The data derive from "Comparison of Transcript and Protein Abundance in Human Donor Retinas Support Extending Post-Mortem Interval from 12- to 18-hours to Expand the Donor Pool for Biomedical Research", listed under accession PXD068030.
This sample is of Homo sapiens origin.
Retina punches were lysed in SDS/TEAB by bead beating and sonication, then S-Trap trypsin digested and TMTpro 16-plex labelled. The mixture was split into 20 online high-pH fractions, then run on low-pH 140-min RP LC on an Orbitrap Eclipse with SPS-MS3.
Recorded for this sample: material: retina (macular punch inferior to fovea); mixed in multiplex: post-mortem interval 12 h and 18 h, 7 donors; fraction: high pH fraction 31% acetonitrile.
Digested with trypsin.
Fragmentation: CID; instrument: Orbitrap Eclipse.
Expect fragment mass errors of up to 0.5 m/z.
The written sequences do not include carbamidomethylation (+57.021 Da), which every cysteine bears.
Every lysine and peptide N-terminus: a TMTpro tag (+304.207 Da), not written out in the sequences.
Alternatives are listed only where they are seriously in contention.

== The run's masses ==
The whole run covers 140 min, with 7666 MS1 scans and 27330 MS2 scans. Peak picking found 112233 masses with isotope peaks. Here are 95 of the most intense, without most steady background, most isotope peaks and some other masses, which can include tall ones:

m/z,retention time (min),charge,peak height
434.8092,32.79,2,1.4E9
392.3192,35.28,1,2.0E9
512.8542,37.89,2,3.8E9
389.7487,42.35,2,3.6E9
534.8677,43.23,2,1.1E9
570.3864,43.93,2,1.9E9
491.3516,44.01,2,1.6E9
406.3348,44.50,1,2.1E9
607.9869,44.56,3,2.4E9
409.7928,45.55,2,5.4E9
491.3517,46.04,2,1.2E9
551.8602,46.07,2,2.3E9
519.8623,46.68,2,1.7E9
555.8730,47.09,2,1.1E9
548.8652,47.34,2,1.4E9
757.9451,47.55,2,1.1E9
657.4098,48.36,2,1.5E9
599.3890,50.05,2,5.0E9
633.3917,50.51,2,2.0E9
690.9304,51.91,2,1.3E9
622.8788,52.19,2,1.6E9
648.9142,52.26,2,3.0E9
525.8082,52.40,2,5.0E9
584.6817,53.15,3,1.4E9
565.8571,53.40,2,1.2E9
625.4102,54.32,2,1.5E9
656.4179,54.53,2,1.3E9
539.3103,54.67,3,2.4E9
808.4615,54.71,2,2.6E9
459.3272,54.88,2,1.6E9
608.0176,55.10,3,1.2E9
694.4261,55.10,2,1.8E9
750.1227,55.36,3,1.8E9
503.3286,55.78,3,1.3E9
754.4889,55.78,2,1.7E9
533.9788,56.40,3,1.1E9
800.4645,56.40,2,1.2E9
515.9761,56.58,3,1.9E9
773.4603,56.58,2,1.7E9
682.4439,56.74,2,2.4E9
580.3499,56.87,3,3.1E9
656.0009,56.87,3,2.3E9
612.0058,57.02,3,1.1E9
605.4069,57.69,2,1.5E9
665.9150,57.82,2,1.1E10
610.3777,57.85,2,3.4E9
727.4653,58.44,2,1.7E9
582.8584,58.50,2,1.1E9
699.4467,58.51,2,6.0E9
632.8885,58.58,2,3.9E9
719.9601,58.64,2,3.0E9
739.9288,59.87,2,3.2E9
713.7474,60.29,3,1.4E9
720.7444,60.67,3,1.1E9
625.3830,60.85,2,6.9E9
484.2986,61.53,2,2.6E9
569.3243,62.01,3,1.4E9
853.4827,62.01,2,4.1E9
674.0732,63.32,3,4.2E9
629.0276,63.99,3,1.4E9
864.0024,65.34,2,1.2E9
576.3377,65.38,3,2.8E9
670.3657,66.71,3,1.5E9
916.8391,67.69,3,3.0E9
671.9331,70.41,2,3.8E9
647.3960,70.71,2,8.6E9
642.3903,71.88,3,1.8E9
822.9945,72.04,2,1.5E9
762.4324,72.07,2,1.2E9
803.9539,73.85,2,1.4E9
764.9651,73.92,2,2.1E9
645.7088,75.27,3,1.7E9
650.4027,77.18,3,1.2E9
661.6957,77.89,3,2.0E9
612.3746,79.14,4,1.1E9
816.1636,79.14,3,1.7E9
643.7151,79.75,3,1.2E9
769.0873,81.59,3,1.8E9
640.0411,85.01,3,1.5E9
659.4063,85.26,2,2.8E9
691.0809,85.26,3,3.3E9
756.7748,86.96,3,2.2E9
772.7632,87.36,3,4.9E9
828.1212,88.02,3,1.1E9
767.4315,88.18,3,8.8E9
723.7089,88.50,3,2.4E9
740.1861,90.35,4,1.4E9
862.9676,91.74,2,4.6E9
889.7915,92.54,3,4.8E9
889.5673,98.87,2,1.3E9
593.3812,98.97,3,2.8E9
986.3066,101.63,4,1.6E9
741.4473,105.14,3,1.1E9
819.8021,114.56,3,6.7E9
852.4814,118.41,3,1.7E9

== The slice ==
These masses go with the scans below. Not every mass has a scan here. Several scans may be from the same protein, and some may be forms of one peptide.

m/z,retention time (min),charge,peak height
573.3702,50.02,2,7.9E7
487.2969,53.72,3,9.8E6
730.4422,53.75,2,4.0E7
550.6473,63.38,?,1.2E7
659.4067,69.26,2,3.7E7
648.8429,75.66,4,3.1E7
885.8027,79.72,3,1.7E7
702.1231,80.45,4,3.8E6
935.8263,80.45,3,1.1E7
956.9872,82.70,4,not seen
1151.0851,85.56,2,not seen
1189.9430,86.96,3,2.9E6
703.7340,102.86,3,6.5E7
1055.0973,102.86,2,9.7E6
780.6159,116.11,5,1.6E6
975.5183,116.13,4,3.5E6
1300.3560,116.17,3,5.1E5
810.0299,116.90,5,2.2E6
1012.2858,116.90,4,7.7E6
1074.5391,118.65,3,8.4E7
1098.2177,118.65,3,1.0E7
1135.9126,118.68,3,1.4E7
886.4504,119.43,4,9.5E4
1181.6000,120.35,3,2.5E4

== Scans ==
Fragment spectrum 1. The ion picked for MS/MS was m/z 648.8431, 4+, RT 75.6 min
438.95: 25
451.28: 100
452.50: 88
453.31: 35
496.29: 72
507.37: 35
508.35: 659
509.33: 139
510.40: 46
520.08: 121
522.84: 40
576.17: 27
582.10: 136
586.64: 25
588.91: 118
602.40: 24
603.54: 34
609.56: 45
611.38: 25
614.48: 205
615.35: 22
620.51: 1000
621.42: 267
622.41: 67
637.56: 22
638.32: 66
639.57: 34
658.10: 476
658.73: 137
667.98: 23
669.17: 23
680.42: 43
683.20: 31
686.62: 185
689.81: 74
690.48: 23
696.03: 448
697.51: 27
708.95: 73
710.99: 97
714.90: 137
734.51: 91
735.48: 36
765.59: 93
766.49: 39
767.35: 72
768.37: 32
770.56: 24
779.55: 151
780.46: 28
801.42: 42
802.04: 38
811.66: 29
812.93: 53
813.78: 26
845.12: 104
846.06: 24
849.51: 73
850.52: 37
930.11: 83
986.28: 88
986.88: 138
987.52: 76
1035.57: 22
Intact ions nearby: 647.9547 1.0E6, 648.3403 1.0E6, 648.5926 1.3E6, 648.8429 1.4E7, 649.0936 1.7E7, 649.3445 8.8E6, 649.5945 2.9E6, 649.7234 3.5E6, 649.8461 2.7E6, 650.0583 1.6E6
Peptide candidates:
#1 FGEEHSANPFHWDLIGK	confident, 99%
Assignments:
- y1, 451.28
- y2, 508.35
- y3, 621.42
- y4, 734.51
- y5, 849.51
- y6, 1035.57
- y11++, 801.42
- y12++, 845.12
- b3, 638.32
- b4, 767.35
- b8++, 588.91
- b10++, 710.99
- b11++, 779.55
- b11+++, 520.08
- b12+++, 582.10
- b13++, 930.11
- b13+++, 620.51
- b14++, 986.88
- b14+++, 658.10
- y3 iso1, 622.41
- y4 iso1, 735.48
- b4 iso1, 768.37
- y5 iso1, 850.52

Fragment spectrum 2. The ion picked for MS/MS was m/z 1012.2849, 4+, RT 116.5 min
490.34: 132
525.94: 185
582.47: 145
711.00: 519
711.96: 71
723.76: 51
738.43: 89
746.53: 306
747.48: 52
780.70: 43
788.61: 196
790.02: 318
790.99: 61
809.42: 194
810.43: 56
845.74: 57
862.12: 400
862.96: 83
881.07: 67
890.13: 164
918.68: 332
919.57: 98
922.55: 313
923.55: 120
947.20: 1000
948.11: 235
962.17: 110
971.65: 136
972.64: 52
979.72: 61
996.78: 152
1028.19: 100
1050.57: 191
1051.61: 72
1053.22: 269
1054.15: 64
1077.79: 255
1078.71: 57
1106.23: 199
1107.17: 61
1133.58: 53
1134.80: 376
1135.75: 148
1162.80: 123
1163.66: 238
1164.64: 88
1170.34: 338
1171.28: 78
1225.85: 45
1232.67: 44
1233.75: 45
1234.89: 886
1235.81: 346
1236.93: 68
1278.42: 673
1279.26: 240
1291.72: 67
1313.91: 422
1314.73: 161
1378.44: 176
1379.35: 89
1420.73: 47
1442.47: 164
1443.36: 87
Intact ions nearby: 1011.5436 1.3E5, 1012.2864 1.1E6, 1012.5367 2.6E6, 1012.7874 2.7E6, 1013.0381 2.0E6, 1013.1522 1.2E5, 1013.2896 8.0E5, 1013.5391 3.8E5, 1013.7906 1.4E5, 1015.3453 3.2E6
Peptide candidates:
#1 FQSAAIGALQEASEAYLVGLFEDTNLCAIHAK	confident, 99%
Assignments:
- y11++, 788.61
- y12++, 862.12
- y13++, 918.68
- y14++, 947.20
- y15++, 996.78
- y16++, 1053.22
- y17++, 1134.80
- y18++, 1170.34
- y18+++, 780.70
- y19++, 1234.89
- y20++, 1278.42
- y21++, 1313.91
- y22++, 1378.44
- y23++, 1442.47
- b4, 738.43
- b5, 809.42
- b6, 922.55
- b7, 979.72
- b7++, 490.34
- b8, 1050.57
- b8++, 525.94
- b9, 1163.66
- b9++, 582.47
- b10, 1291.72
- b11, 1420.73
- b11++, 711.00
- b12++, 746.53
- b13++, 790.02
- b15++, 890.13
- b16++, 971.65
- b17++, 1028.19
- b18++, 1077.79
- b19++, 1106.23
- b20++, 1162.80
- y19-H2O++, 1225.85
- b5 iso1, 810.43
- b6 iso1, 923.55
- b8 iso1, 1051.61
- b9 iso1, 1164.64

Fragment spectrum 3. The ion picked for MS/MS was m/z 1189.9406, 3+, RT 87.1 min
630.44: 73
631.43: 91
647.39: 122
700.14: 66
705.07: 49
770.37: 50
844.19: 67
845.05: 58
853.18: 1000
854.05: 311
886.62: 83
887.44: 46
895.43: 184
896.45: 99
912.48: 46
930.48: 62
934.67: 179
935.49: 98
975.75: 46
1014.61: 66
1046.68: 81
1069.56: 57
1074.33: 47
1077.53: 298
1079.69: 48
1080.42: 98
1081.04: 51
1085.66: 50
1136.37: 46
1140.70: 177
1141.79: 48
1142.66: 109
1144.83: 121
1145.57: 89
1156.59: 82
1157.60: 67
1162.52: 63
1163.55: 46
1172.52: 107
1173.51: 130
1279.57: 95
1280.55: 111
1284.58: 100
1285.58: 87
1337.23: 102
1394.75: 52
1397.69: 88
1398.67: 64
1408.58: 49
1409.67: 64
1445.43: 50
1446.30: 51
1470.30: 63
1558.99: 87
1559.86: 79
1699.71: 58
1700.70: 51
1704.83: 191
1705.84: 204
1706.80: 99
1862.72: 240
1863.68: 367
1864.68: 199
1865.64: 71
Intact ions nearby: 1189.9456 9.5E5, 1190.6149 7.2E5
Peptide candidates:
#1 YLAGADPSTVEMCYPPIIQ[+0.9840]SGGNYNLK	doubtful, 25%
#2 YLAGADPSTVEMCYPPIIQSGGNYNLK at M+1	doubtful, 20%
#3 YLAGADPSTVEMCYPPIIQSGGNYN[+0.9840]LK	doubtful, 20%
#4 YLAGADPSTVEMCYPPIIQSGGN[+0.9840]YNLK	doubtful, 20%
Assignments (best match):
- y7, 1069.56
- y8, 1156.59
- y13++, 853.18
- y14++, 934.67
- y16++, 1080.42
- y17++, 1144.83
- y21++, 1337.23
- y22++, 1394.75
- b6, 895.43
- b10, 1279.57
- b11, 1408.58
- b13, 1699.71
- b14, 1862.72
- b17++, 1085.66
- b26++, 1558.99
- b9-H2O, 1162.52
- b6 iso1, 896.45
- y8 iso1, 1157.60
- b9-H2O iso1, 1163.55
- b13 iso1, 1700.70

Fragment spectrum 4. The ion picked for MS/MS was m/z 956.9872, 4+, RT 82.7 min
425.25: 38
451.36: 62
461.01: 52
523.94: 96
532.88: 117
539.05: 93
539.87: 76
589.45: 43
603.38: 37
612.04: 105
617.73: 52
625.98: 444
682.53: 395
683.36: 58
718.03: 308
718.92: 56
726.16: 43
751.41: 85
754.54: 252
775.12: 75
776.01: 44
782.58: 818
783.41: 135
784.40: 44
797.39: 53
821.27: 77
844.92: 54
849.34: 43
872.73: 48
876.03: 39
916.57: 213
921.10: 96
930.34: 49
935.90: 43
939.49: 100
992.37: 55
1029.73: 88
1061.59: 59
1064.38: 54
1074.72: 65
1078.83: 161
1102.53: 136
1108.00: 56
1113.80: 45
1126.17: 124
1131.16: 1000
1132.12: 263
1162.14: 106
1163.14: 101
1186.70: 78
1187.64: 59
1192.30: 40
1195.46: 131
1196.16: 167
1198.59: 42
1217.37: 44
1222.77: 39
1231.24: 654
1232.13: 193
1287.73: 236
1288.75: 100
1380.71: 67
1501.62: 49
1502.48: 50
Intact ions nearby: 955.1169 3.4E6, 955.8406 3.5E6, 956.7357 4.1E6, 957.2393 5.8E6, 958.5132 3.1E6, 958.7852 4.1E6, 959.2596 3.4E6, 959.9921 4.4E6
Peptide candidates:
#1 HFFLSQWIAEPTKEPIVDEDDDVAEER at M+1	confident, 99%
Assignments:
- y5, 603.38
- y10, 1192.30
- y13, 1501.62
- y13++, 751.41
- y17++, 1131.16
- y17+++, 754.54
- y18++, 1195.46
- y19++, 1231.24
- y20++, 1287.73
- y21++, 1380.71
- y21+++, 921.10
- b2, 589.45
- b4, 849.34
- b4++, 425.25
- b6++, 532.88
- b7++, 625.98
- b8++, 682.53
- b9++, 718.03
- b10++, 782.58
- b14++, 1162.14
- b18+++, 916.57
- y8-H2O, 930.34
- b6-H2O++, 523.94
- y13 iso1, 1502.48

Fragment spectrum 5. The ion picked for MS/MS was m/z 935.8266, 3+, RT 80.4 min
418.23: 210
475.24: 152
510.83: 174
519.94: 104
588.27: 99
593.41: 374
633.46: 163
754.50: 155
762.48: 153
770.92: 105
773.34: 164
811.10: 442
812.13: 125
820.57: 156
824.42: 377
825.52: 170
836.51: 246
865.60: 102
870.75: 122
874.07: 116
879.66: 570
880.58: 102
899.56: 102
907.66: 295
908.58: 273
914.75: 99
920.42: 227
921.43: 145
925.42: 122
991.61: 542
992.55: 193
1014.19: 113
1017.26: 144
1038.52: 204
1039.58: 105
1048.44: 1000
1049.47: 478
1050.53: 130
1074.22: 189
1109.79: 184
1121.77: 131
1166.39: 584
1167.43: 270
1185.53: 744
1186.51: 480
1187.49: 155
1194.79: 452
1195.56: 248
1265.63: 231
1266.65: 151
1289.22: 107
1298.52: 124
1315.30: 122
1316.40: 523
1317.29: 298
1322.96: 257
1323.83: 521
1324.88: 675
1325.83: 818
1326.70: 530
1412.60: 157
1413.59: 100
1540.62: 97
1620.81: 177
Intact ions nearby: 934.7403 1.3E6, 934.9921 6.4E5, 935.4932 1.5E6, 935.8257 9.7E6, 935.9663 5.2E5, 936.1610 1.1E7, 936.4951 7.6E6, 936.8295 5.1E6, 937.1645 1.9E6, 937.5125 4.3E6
Peptide candidates:
#1 LSFGDTLQVQNIHGAFNALGGADR	confident, 99%
Assignments:
- y5, 475.24
- y6, 588.27
- y8, 773.34
- y9, 920.42
- y11, 1048.44
- y12, 1185.53
- y12++, 593.41
- y13, 1298.52
- y14, 1412.60
- y15, 1540.62
- y15++, 770.92
- y16++, 820.57
- b5, 824.42
- b6, 925.42
- b7, 1038.52
- b7++, 519.94
- b9, 1265.63
- b9++, 633.46
- b11++, 754.50
- b12, 1620.81
- b12++, 811.10
- b13++, 879.66
- b16++, 1017.26
- b17++, 1074.22
- b18++, 1109.79
- b19++, 1166.39
- b23++, 1316.40
- b1 or y4, 418.23
- y19++ or y10, 991.61
- b20++ or y23++, 1194.79
- b5 iso1, 825.52
- y9 iso1, 921.43
- b7 iso1, 1039.58
- y11 iso1, 1049.47
- y12 iso1, 1186.51
- b9 iso1, 1266.65
- y14 iso1, 1413.59

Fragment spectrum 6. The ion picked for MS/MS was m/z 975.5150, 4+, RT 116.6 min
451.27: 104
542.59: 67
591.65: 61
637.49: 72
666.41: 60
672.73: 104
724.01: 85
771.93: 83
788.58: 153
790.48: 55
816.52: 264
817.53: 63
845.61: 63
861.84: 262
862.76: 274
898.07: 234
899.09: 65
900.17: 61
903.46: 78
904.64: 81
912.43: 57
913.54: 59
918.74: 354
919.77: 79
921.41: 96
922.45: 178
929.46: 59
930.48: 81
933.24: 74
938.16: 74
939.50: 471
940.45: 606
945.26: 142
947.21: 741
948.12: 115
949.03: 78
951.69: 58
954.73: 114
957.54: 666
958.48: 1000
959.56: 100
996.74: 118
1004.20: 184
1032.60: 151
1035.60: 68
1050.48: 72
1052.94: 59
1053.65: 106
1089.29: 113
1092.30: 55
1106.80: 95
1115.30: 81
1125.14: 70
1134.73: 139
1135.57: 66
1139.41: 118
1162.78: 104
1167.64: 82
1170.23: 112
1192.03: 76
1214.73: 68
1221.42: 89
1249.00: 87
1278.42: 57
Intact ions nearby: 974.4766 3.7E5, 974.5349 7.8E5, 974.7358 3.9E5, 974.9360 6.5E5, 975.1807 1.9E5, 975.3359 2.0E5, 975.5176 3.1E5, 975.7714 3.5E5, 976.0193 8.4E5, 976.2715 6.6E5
Compared with scan 2, the neutral mass is about 147.08 Da lighter. The peaks in common include that scan's y11++, y13++, y14++, y15++, y17++, y18++ and y20++. Moved by the same mass, divided by the ion's charge: that scan's b8 to 903.46 (b7 here), b16++ to 898.07 (b15++ here), b17++ to 954.73 (b16++ here), b18++ to 1004.20 (b17++ here), b19++ to 1032.60 (b18++ here).
Peptide candidates:
#1 QSAAIGALQEASEAYLVGLFEDTNLCAIHAK	fairly confident, 90%
Assignments:
- y1, 451.27
- y9++, 666.41
- y10++, 724.01
- y11++, 788.58
- y13++, 918.74
- y14++, 947.21
- y15++, 996.74
- y17++, 1134.73
- y18++, 1170.23
- y20++, 1278.42
- b7, 903.46
- b15++, 898.07
- b16++, 954.73
- b17++, 1004.20
- b18++, 1032.60
- b19++, 1089.29
- b20++, 1162.78

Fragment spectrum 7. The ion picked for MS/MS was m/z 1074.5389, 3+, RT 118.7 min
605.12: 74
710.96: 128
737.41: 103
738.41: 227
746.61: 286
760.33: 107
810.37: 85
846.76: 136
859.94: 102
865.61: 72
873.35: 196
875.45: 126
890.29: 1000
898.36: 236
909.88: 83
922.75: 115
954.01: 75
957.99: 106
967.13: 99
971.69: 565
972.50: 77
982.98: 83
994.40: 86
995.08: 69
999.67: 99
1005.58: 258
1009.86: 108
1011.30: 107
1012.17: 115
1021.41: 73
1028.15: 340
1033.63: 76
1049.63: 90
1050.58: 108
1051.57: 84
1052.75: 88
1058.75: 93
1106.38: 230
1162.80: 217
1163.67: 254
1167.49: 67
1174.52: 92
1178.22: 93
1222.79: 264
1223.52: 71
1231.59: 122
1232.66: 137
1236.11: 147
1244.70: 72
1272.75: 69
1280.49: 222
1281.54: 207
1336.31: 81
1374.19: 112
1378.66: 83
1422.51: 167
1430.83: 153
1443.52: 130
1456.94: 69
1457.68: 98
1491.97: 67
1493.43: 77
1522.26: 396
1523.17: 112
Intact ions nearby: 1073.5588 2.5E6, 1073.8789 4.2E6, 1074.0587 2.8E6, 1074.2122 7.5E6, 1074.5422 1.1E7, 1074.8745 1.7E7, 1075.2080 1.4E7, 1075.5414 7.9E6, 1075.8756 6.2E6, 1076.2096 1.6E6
Against scan 2, this peptide measures about 824.52 Da lighter. Shared peaks include scan 2's b4, b8, b9, b15++, b16++, b17++, b19++ and b20++.
Peptide candidates:
#1 FQSAAIGALQEASEAYLVGLFEDTNLC	fairly confident, 90%
Assignments:
- y7, 898.36
- y8, 1011.30
- y10, 1167.49
- y11, 1280.49
- y12, 1443.52
- b4, 738.41
- b8, 1050.58
- b9, 1163.67
- b12, 1491.97
- b15++, 890.29
- b16++, 971.69
- b17++, 1028.15
- b19++, 1106.38
- b20++, 1162.80
- b21++, 1236.11
- b26++, 1522.26
- y5-NH3, 605.12
- y8-NH3, 994.40
- b8-NH3, 1033.63
- b25-H2O++, 1456.94
- b8 iso1, 1051.57
- y11 iso1, 1281.54

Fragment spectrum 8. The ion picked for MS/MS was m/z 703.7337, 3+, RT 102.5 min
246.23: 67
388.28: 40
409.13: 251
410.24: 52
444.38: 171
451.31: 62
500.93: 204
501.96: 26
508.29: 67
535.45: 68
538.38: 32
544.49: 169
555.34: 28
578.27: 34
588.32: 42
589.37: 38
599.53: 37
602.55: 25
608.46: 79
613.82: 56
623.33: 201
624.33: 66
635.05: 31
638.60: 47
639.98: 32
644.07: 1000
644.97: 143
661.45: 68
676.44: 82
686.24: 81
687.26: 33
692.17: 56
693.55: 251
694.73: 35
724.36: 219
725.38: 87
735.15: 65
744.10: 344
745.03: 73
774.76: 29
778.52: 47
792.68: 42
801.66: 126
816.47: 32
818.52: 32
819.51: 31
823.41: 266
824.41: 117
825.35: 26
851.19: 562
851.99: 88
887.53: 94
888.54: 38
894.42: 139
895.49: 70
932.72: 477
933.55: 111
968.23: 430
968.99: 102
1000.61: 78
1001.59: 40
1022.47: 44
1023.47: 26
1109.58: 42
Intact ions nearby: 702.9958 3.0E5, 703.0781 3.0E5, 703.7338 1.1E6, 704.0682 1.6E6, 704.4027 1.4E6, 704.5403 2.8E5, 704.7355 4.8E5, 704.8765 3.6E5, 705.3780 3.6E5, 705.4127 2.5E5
Peptide candidates:
#1 GLIDLALSQAVTDVYAR	confident, 99%
Assignments:
- y2, 246.23
- y3, 409.13
- y4, 508.29
- y5, 623.33
- y6, 724.36
- y7, 823.41
- y8, 894.42
- y9, 1022.47
- y10, 1109.58
- y10++, 555.34
- b3, 588.32
- b5, 816.47
- b6, 887.53
- b6++, 444.38
- b7, 1000.61
- b7++, 500.93
- b8++, 544.49
- b9++, 608.46
- b10++, 644.07
- b11++, 693.55
- b12++, 744.10
- b13++, 801.66
- b14++, 851.19
- b15++, 932.72
- b16++, 968.23
- y3 iso1, 410.24
- y5 iso1, 624.33
- y6 iso1, 725.38
- y7 iso1, 824.41
- b6 iso1, 888.54
- y8 iso1, 895.49
- b7 iso1, 1001.59
- y9 iso1, 1023.47

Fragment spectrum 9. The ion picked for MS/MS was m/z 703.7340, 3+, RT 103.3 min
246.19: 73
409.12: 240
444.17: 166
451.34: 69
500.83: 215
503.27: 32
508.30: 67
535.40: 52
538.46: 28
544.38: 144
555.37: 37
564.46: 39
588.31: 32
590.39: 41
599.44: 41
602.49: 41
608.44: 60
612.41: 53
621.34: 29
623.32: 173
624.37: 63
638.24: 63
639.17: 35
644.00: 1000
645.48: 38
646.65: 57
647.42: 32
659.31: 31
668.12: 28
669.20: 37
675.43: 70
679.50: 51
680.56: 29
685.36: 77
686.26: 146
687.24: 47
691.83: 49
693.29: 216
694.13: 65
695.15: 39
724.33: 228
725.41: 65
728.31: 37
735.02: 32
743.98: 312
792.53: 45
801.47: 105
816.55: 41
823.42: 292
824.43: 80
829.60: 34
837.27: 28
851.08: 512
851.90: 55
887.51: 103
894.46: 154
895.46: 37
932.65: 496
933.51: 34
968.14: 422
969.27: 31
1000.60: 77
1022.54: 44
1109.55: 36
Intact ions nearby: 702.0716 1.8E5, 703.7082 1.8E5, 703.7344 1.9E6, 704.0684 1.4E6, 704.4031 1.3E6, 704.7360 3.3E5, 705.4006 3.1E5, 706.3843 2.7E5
Same precursor as scan 8. Recurring here: scan 8's y4, y5, y6, y7, y8, y9, y10 and y10++.
Peptide candidates:
#1 GLIDLALSQAVTDVYAR	confident, 99%
Assignments:
- y2, 246.19
- y3, 409.12
- y4, 508.30
- y5, 623.32
- y6, 724.33
- y7, 823.42
- y8, 894.46
- y9, 1022.54
- y10, 1109.55
- y10++, 555.37
- b3, 588.31
- b5, 816.55
- b6, 887.51
- b6++, 444.17
- b7, 1000.60
- b7++, 500.83
- b8++, 544.38
- b9++, 608.44
- b10++, 644.00
- b11++, 693.29
- b12++, 743.98
- b13++, 801.47
- b14++, 851.08
- b15++, 932.65
- b16++, 968.14
- b4-H2O, 685.36
- y5 iso1, 624.37
- y6 iso1, 725.41
- y7 iso1, 824.43
- y8 iso1, 895.46

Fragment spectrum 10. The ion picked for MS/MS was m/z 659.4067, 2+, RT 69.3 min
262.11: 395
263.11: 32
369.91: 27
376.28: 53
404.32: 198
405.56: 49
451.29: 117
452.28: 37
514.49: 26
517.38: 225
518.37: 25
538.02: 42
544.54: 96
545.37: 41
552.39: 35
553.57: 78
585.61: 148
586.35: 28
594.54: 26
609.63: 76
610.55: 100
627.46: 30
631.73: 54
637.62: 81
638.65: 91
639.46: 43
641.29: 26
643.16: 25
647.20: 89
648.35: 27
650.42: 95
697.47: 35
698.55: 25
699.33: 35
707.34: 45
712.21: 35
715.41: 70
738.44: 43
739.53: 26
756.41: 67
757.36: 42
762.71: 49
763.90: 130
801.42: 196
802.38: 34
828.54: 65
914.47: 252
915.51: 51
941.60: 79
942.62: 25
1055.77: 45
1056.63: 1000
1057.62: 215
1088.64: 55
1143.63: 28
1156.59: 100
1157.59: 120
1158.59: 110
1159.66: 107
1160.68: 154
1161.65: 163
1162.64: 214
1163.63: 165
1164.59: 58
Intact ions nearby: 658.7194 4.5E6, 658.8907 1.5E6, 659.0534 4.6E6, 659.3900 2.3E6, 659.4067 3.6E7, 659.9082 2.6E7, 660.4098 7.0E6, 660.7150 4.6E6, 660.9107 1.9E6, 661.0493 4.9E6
Peptide candidates:
#1 VLPTLLDSR	confident, 99%
Assignments:
- y2, 262.11
- y7, 801.42
- y8, 914.47
- b1, 404.32
- b2, 517.38
- b4, 715.41
- b5, 828.54
- b6, 941.60
- b7, 1056.63
- b8, 1143.63
- b4-H2O, 697.47
- a1, 376.28
- precursor-H2O++, 650.42
- b2 iso1, 518.37
- y7 iso1, 802.38
- y8 iso1, 915.51
- b6 iso1, 942.62
- b7 iso1, 1057.62

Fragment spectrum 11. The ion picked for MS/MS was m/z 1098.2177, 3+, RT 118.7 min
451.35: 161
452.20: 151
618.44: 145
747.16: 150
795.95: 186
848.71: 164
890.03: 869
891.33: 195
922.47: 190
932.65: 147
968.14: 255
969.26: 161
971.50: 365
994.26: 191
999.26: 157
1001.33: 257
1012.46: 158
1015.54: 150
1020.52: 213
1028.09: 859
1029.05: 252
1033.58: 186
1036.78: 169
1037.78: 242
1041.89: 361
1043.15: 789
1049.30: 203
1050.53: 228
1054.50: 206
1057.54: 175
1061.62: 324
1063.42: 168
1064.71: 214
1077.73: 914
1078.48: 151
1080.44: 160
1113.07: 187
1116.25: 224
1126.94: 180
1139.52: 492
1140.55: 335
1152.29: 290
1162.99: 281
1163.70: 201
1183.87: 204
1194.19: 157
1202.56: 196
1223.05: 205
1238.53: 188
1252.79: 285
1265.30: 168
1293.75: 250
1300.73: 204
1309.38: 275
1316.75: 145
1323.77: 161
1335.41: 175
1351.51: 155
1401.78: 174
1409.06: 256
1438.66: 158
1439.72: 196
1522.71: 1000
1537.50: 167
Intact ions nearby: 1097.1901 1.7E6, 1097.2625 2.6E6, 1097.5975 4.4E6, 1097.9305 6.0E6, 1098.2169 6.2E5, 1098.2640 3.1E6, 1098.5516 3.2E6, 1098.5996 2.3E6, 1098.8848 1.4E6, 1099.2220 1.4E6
Compared with scan 7, this peptide measures about 71.04 Da heavier. The two peak together, so the shorter may have broken off the longer in the ion source. Shared peaks include scan 7's b8, b9, b15++, b16++, b17++, b20++ and b26++. Moved by the same mass: that scan's y10 to 1238.53 (y11 here), y11 to 1351.51 (y12 here).
Peptide candidates:
#1 FQSAAIGALQEASEAYLVGLFEDTNLCA	fairly confident, 90%
Assignments:
- y10, 1139.52
- y11, 1238.53
- y12, 1351.51
- b6, 922.47
- b8, 1050.53
- b9, 1163.70
- b15++, 890.03
- b16++, 971.50
- b17++, 1028.09
- b18++, 1077.73
- b20++, 1162.99
- b22++, 1300.73
- b24++, 1409.06
- b26++, 1522.71
- b8-NH3, 1033.58
- y10 iso1, 1140.55

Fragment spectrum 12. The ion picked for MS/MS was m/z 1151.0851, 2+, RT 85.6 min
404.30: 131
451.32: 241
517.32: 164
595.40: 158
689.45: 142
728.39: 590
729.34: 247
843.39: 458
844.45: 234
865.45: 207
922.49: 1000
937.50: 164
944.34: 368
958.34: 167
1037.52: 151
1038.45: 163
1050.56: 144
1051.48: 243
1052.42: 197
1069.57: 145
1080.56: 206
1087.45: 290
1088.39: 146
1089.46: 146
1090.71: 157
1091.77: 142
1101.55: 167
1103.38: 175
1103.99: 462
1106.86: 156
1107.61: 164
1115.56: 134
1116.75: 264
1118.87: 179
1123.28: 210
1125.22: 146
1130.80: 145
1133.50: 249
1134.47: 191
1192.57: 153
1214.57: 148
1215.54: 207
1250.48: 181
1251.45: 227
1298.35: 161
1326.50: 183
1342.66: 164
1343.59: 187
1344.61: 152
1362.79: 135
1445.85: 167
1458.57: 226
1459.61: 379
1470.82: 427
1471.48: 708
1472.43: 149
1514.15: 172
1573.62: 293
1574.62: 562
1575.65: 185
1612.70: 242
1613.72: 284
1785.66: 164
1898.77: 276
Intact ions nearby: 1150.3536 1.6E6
Peptide candidates:
#1 VLSFNWYEDN[+0.9840]NYK	fairly confident, 95%
Assignments:
- y1, 451.32
- y3, 728.39
- y4, 843.39
- y5, 958.34
- y6, 1087.45
- y7, 1250.48
- b1, 404.30
- b2, 517.32
- b5, 865.45
- b6, 1051.48
- b7, 1214.57
- b8, 1343.59
- b9, 1458.57
- b10, 1573.62
- y3 iso1, 729.34
- y4 iso1, 844.45
- b6 iso1, 1052.42
- y6 iso1, 1088.39
- b8 iso1, 1344.61

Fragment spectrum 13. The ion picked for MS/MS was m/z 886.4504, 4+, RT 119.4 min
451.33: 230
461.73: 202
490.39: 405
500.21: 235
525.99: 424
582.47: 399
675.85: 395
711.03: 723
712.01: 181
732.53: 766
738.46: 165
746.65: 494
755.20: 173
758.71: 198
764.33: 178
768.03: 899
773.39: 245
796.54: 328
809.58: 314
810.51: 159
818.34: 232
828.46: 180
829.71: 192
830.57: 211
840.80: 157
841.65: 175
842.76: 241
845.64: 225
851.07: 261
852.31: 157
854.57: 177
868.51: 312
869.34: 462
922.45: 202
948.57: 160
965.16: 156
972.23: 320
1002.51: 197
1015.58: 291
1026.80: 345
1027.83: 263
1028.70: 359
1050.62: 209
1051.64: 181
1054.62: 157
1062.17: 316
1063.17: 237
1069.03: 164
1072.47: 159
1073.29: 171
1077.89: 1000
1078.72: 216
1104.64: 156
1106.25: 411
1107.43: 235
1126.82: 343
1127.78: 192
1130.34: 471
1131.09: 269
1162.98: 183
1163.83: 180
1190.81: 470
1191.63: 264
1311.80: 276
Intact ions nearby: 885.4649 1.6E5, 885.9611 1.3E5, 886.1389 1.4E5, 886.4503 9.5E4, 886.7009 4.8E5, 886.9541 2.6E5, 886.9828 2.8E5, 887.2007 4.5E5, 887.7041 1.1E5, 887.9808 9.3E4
Relative to scan 11, this peptide measures about 250.14 Da heavier. Shared peaks include that scan's b6, b8, b18++ and b20++.
Peptide candidates:
#1 FQSAAIGALQEASEAYLVGLFEDTNLCAIH	fairly confident, 90%
Assignments:
- y4, 500.21
- y7, 828.46
- y9, 1072.47
- y18++, 1026.80
- y19++, 1062.17
- y20++, 1126.82
- y21++, 1190.81
- b4, 738.46
- b5, 809.58
- b6, 922.45
- b8, 1050.62
- b18++, 1077.89
- b19++, 1106.25
- b20++, 1162.98
- b5 iso1, 810.51

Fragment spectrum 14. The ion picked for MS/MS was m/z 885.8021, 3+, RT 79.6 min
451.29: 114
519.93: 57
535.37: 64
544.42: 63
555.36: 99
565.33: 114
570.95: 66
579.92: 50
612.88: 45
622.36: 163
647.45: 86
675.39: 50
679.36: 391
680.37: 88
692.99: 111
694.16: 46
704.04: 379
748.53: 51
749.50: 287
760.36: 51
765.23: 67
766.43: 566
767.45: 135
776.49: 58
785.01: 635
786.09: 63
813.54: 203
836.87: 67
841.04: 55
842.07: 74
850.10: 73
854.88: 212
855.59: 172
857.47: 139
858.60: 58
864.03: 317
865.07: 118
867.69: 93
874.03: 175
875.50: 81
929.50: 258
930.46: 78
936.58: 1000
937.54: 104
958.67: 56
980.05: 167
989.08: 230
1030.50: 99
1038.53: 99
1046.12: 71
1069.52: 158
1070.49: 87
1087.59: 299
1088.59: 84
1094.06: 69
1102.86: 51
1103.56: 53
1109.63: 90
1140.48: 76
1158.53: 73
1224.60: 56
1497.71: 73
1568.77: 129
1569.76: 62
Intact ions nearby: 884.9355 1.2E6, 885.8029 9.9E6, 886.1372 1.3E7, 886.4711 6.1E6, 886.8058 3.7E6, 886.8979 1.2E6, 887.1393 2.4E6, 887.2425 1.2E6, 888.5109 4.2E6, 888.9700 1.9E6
Peptide candidates:
#1 SLGLTVYADCLAGTYSGGNK	confident, 99%
Assignments:
- y1, 451.29
- y2, 565.33
- y3, 622.36
- y4, 679.36
- y5, 766.43
- y6, 929.50
- y7, 1030.50
- y8, 1087.59
- y9, 1158.53
- y9++, 579.92
- b4, 675.39
- b5, 776.49
- b6, 875.50
- b8, 1109.63
- b8++, 555.36
- b9, 1224.60
- b10++, 692.99
- b11, 1497.71
- b11++, 749.50
- b12, 1568.77
- b12++, 785.01
- b13++, 813.54
- b14++, 864.03
- b16++, 989.08
- b18++, 1046.12
- y8-H2O, 1069.52
- y9-H2O, 1140.48
- b6-H2O, 857.47
- b14-H2O++, 854.88
- b15-H2O++, 936.58
- b16-H2O++, 980.05
- b19-H2O++, 1094.06
- a4, 647.45
- b7 or y17-H2O++, 1038.53
- y4 iso1, 680.37
- y5 iso1, 767.45
- b6-H2O iso1, 858.60
- y6 iso1, 930.46
- y8 iso1, 1088.59
- b12 iso1, 1569.76

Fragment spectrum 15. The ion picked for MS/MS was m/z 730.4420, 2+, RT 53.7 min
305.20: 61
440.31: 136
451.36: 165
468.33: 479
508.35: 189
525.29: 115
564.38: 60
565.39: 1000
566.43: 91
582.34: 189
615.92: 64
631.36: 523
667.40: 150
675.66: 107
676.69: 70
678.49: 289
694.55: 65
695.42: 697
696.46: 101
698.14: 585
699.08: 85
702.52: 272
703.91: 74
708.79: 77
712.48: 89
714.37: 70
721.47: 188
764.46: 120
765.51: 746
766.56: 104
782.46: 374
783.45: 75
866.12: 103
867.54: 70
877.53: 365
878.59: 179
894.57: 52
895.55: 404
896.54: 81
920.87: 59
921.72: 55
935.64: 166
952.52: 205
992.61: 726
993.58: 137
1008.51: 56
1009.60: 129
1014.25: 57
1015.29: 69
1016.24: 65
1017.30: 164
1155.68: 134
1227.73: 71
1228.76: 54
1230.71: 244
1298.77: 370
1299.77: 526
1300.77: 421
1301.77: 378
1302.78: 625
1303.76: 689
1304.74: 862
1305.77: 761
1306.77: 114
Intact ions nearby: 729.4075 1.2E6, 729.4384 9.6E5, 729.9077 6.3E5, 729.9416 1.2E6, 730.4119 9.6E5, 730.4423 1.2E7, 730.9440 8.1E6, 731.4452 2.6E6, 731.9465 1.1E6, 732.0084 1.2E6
Peptide candidates:
#1 YGGISIGGK	confident, 99%
Assignments:
- y1, 451.36
- y2, 508.35
- y3, 565.39
- y4, 678.49
- y5, 765.51
- y6, 878.59
- y7, 935.64
- y8, 992.61
- b1, 468.33
- b2, 525.29
- b3, 582.34
- b4, 695.42
- b5, 782.46
- b6, 895.55
- b7, 952.52
- b8, 1009.60
- b3-H2O, 564.38
- b5-H2O, 764.46
- b6-H2O, 877.53
- a1, 440.31
- a4, 667.40
- a6, 867.54
- precursor-H2O++, 721.47
- y3 iso1, 566.43
- b4 iso1, 696.46
- y5 iso1, 766.56
- b5 iso1, 783.45
- b6 iso1, 896.54
- y8 iso1, 993.58

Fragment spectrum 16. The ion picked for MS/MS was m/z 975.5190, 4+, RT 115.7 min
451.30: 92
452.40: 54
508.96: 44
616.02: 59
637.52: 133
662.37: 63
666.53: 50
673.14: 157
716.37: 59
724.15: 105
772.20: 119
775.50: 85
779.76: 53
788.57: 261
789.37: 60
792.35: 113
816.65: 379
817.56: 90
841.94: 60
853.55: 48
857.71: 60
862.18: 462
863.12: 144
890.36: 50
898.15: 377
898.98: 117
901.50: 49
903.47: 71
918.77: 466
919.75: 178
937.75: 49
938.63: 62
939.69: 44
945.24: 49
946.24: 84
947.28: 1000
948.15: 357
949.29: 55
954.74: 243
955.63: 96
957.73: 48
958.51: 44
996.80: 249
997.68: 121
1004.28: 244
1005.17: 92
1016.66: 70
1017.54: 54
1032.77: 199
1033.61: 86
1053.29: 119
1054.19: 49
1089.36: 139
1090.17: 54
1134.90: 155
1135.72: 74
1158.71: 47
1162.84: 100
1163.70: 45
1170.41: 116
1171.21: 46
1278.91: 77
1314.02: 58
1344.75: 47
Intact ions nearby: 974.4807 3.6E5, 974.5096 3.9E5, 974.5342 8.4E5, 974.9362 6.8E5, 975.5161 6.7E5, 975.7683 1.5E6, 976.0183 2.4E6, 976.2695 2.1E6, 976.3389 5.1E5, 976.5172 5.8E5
Same precursor as scan 6. Recurring here: that scan's y9++, y10++, y11++, y13++, y14++, y15++, y17++ and y18++.
Peptide candidates:
#1 QSAAIGALQEASEAYLVGLFEDTNLCAIHAK	confident, 99%
Assignments:
- y1, 451.30
- y8++, 616.02
- y9++, 666.53
- y10++, 724.15
- y11++, 788.57
- y12++, 862.18
- y13++, 918.77
- y14++, 947.28
- y15++, 996.80
- y16++, 1053.29
- y17++, 1134.90
- y18++, 1170.41
- b4, 662.37
- b5, 775.50
- b7, 903.47
- b8, 1016.66
- b10++, 637.52
- b11, 1344.75
- b14++, 816.65
- b15++, 898.15
- b16++, 954.74
- b17++, 1004.28
- b18++, 1032.77
- b19++, 1089.36
- b20++, 1162.84
- b8 iso1, 1017.54

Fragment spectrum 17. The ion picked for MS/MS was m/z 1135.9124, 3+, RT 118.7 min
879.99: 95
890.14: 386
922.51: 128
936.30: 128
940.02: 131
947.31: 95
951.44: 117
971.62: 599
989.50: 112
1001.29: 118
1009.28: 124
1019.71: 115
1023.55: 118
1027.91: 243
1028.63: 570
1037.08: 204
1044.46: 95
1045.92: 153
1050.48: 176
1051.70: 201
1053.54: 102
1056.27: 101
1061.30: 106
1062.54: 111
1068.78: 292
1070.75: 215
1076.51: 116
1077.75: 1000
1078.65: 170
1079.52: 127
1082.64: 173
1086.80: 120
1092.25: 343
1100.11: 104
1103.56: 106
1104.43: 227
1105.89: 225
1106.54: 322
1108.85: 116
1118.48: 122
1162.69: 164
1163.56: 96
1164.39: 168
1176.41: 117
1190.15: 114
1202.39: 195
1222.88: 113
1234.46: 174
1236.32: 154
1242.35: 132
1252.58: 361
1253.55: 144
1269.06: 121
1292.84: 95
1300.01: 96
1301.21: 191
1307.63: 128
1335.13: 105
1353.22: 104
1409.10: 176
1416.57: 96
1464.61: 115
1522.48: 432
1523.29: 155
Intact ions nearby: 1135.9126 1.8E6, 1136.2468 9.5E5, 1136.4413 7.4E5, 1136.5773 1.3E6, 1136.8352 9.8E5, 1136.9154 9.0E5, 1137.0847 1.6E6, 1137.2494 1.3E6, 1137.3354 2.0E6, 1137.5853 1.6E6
Compared with scan 11, this peptide measures about 113.08 Da heavier. Shared peaks include that scan's b6, b8, b15++, b16++, b18++, b20++ and b26++. Shifted by that mass: scan 11's y10 to 1252.58 (y11 here), y12 to 1464.61 (y13 here).
Peptide candidates:
#1 FQSAAIGALQEASEAYLVGLFEDTNLCAI	tentative, 60%
Assignments:
- y9, 1082.64
- y11, 1252.58
- y13, 1464.61
- b6, 922.51
- b8, 1050.48
- b15++, 890.14
- b16++, 971.62
- b18++, 1077.75
- b19++, 1106.54
- b20++, 1162.69
- b21++, 1236.32
- b26++, 1522.48
- y11 iso1, 1253.55

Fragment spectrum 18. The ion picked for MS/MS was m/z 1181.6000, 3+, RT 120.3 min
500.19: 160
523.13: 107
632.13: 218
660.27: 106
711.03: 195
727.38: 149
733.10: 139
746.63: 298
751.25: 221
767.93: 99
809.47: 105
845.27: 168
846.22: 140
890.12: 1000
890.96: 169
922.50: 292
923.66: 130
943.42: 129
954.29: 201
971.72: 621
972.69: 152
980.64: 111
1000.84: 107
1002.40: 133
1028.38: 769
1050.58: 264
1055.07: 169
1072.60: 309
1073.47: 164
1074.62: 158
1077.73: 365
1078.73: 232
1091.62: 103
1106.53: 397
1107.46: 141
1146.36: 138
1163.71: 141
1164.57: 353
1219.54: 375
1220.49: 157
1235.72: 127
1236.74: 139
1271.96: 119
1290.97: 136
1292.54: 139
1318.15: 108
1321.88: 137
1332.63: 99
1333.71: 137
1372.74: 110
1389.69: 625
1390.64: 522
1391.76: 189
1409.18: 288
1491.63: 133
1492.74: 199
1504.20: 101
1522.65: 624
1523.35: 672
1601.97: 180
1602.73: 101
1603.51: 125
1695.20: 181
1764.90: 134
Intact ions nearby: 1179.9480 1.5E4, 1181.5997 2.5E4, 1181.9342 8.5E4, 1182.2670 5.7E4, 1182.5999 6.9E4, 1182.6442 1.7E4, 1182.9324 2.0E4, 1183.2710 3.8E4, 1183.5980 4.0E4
Same neutral mass as scan 13, at another charge. Recurring here: that scan's b5, b6, b8, b18++, b19++, y4 and y9.
Peptide candidates:
#1 FQSAAIGALQEASEAYLVGLFEDTNLCAIH	fairly confident, 90%
Assignments:
- y4, 500.19
- y6, 727.38
- y8, 943.42
- y9, 1072.60
- y10, 1219.54
- y11, 1332.63
- y12, 1389.69
- y14, 1601.97
- y15, 1764.90
- b5, 809.47
- b6, 922.50
- b8, 1050.58
- b9, 1163.71
- b11++, 711.03
- b12++, 746.63
- b15++, 890.12
- b16++, 971.72
- b17++, 1028.38
- b18++, 1077.73
- b19++, 1106.53
- b26++, 1522.65
- b6 iso1, 923.66
- y9 iso1, 1073.47
- y10 iso1, 1220.49
- y12 iso1, 1390.64

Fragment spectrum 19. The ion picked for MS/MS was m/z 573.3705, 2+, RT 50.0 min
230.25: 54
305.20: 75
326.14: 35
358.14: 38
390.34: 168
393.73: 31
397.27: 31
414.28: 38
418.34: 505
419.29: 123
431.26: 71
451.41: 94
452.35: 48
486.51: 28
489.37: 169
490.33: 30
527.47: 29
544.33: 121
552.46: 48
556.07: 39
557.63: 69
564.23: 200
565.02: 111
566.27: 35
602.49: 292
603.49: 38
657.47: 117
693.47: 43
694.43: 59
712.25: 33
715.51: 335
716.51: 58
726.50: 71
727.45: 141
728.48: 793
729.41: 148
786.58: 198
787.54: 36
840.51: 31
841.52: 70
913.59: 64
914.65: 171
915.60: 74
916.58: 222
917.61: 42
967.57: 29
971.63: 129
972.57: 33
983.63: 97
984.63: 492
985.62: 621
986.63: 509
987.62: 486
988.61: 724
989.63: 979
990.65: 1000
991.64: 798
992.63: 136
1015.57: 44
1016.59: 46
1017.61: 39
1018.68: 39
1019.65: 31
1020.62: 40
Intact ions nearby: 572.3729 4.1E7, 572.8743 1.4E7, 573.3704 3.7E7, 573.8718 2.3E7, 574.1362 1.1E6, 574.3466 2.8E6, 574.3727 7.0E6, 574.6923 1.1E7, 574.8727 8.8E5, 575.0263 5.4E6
Peptide candidates:
#1 IAIIAQGR	confident, 99%
Assignments:
- y4, 431.26
- y5, 544.33
- y6, 657.47
- y7, 728.48
- b1, 418.34
- b2, 489.37
- b3, 602.49
- b4, 715.51
- b5, 786.58
- b6, 914.65
- b7, 971.63
- y4-NH3, 414.28
- a1, 390.34
- precursor-H2O++, 564.23
- b1 iso1, 419.29
- b2 iso1, 490.33
- b3 iso1, 603.49
- b4 iso1, 716.51
- y7 iso1, 729.41
- b5 iso1, 787.54
- b6 iso1, 915.60
- b7 iso1, 972.57

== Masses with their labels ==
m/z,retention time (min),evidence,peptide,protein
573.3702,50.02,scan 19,IAIIAQGR,ABCA4
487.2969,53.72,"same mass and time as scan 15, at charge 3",YGGISIGGK,ABCA4
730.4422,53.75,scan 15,YGGISIGGK,ABCA4
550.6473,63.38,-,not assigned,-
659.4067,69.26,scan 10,VLPTLLDSR,ABCA4
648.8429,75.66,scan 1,FGEEHSANPFHWDLIGK,ABCA4
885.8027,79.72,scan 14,SLGLTVYADCLAGTYSGGNK,ABCA4
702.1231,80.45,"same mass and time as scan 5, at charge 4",LSFGDTLQVQNIHGAFNALGGADR,ERGIC1
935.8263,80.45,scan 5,LSFGDTLQVQNIHGAFNALGGADR,ERGIC1
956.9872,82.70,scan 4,HFFLSQWIAEPTKEPIVDEDDDVAEER at M+1,ABCA4
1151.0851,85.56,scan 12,VLSFNWYEDN[+0.9840]NYK,ABCA4
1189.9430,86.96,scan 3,YLAGADPSTVEMCYPPIIQ[+0.9840]SGGNYNLK (modification uncertain),SUPT16H
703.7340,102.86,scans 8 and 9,GLIDLALSQAVTDVYAR,ABCA4
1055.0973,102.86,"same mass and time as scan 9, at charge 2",GLIDLALSQAVTDVYAR,ABCA4
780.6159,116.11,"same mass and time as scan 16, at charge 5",QSAAIGALQEASEAYLVGLFEDTNLCAIHAK,H3-3A
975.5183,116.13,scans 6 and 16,QSAAIGALQEASEAYLVGLFEDTNLCAIHAK,H3-3A
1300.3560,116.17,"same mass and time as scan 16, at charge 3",QSAAIGALQEASEAYLVGLFEDTNLCAIHAK,H3-3A
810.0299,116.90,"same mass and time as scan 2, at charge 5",FQSAAIGALQEASEAYLVGLFEDTNLCAIHAK,H3-3A
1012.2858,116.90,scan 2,FQSAAIGALQEASEAYLVGLFEDTNLCAIHAK,H3-3A
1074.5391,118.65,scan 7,FQSAAIGALQEASEAYLVGLFEDTNLC,H3-3A
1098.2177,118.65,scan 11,FQSAAIGALQEASEAYLVGLFEDTNLCA,H3-3A
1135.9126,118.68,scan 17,FQSAAIGALQEASEAYLVGLFEDTNLCAI (uncertain),"H3-3A, if the peptide is right"
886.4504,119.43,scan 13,FQSAAIGALQEASEAYLVGLFEDTNLCAIH,H3-3A
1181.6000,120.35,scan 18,FQSAAIGALQEASEAYLVGLFEDTNLCAIH,H3-3A

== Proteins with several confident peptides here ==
- Scans 1, 4, 8, 9, 10, 12, 14, 15 and 19: 8 peptides of Retinal-specific phospholipid-transporting ATPase ABCA4 (ABCA4, P78363). These scans cover residues 256-264, 334-346, 1130-1137, 1557-1565, 1844-1877, 1899-1925 and 2057-2076 of its 2273 residues.
- Scans 2, 6, 7, 11, 13, 16 and 18: 5 peptides of Histone H3.3 (H3-3A, P84243). These scans cover residues 85-116 of its 136 residues. Scan 17 may belong here too.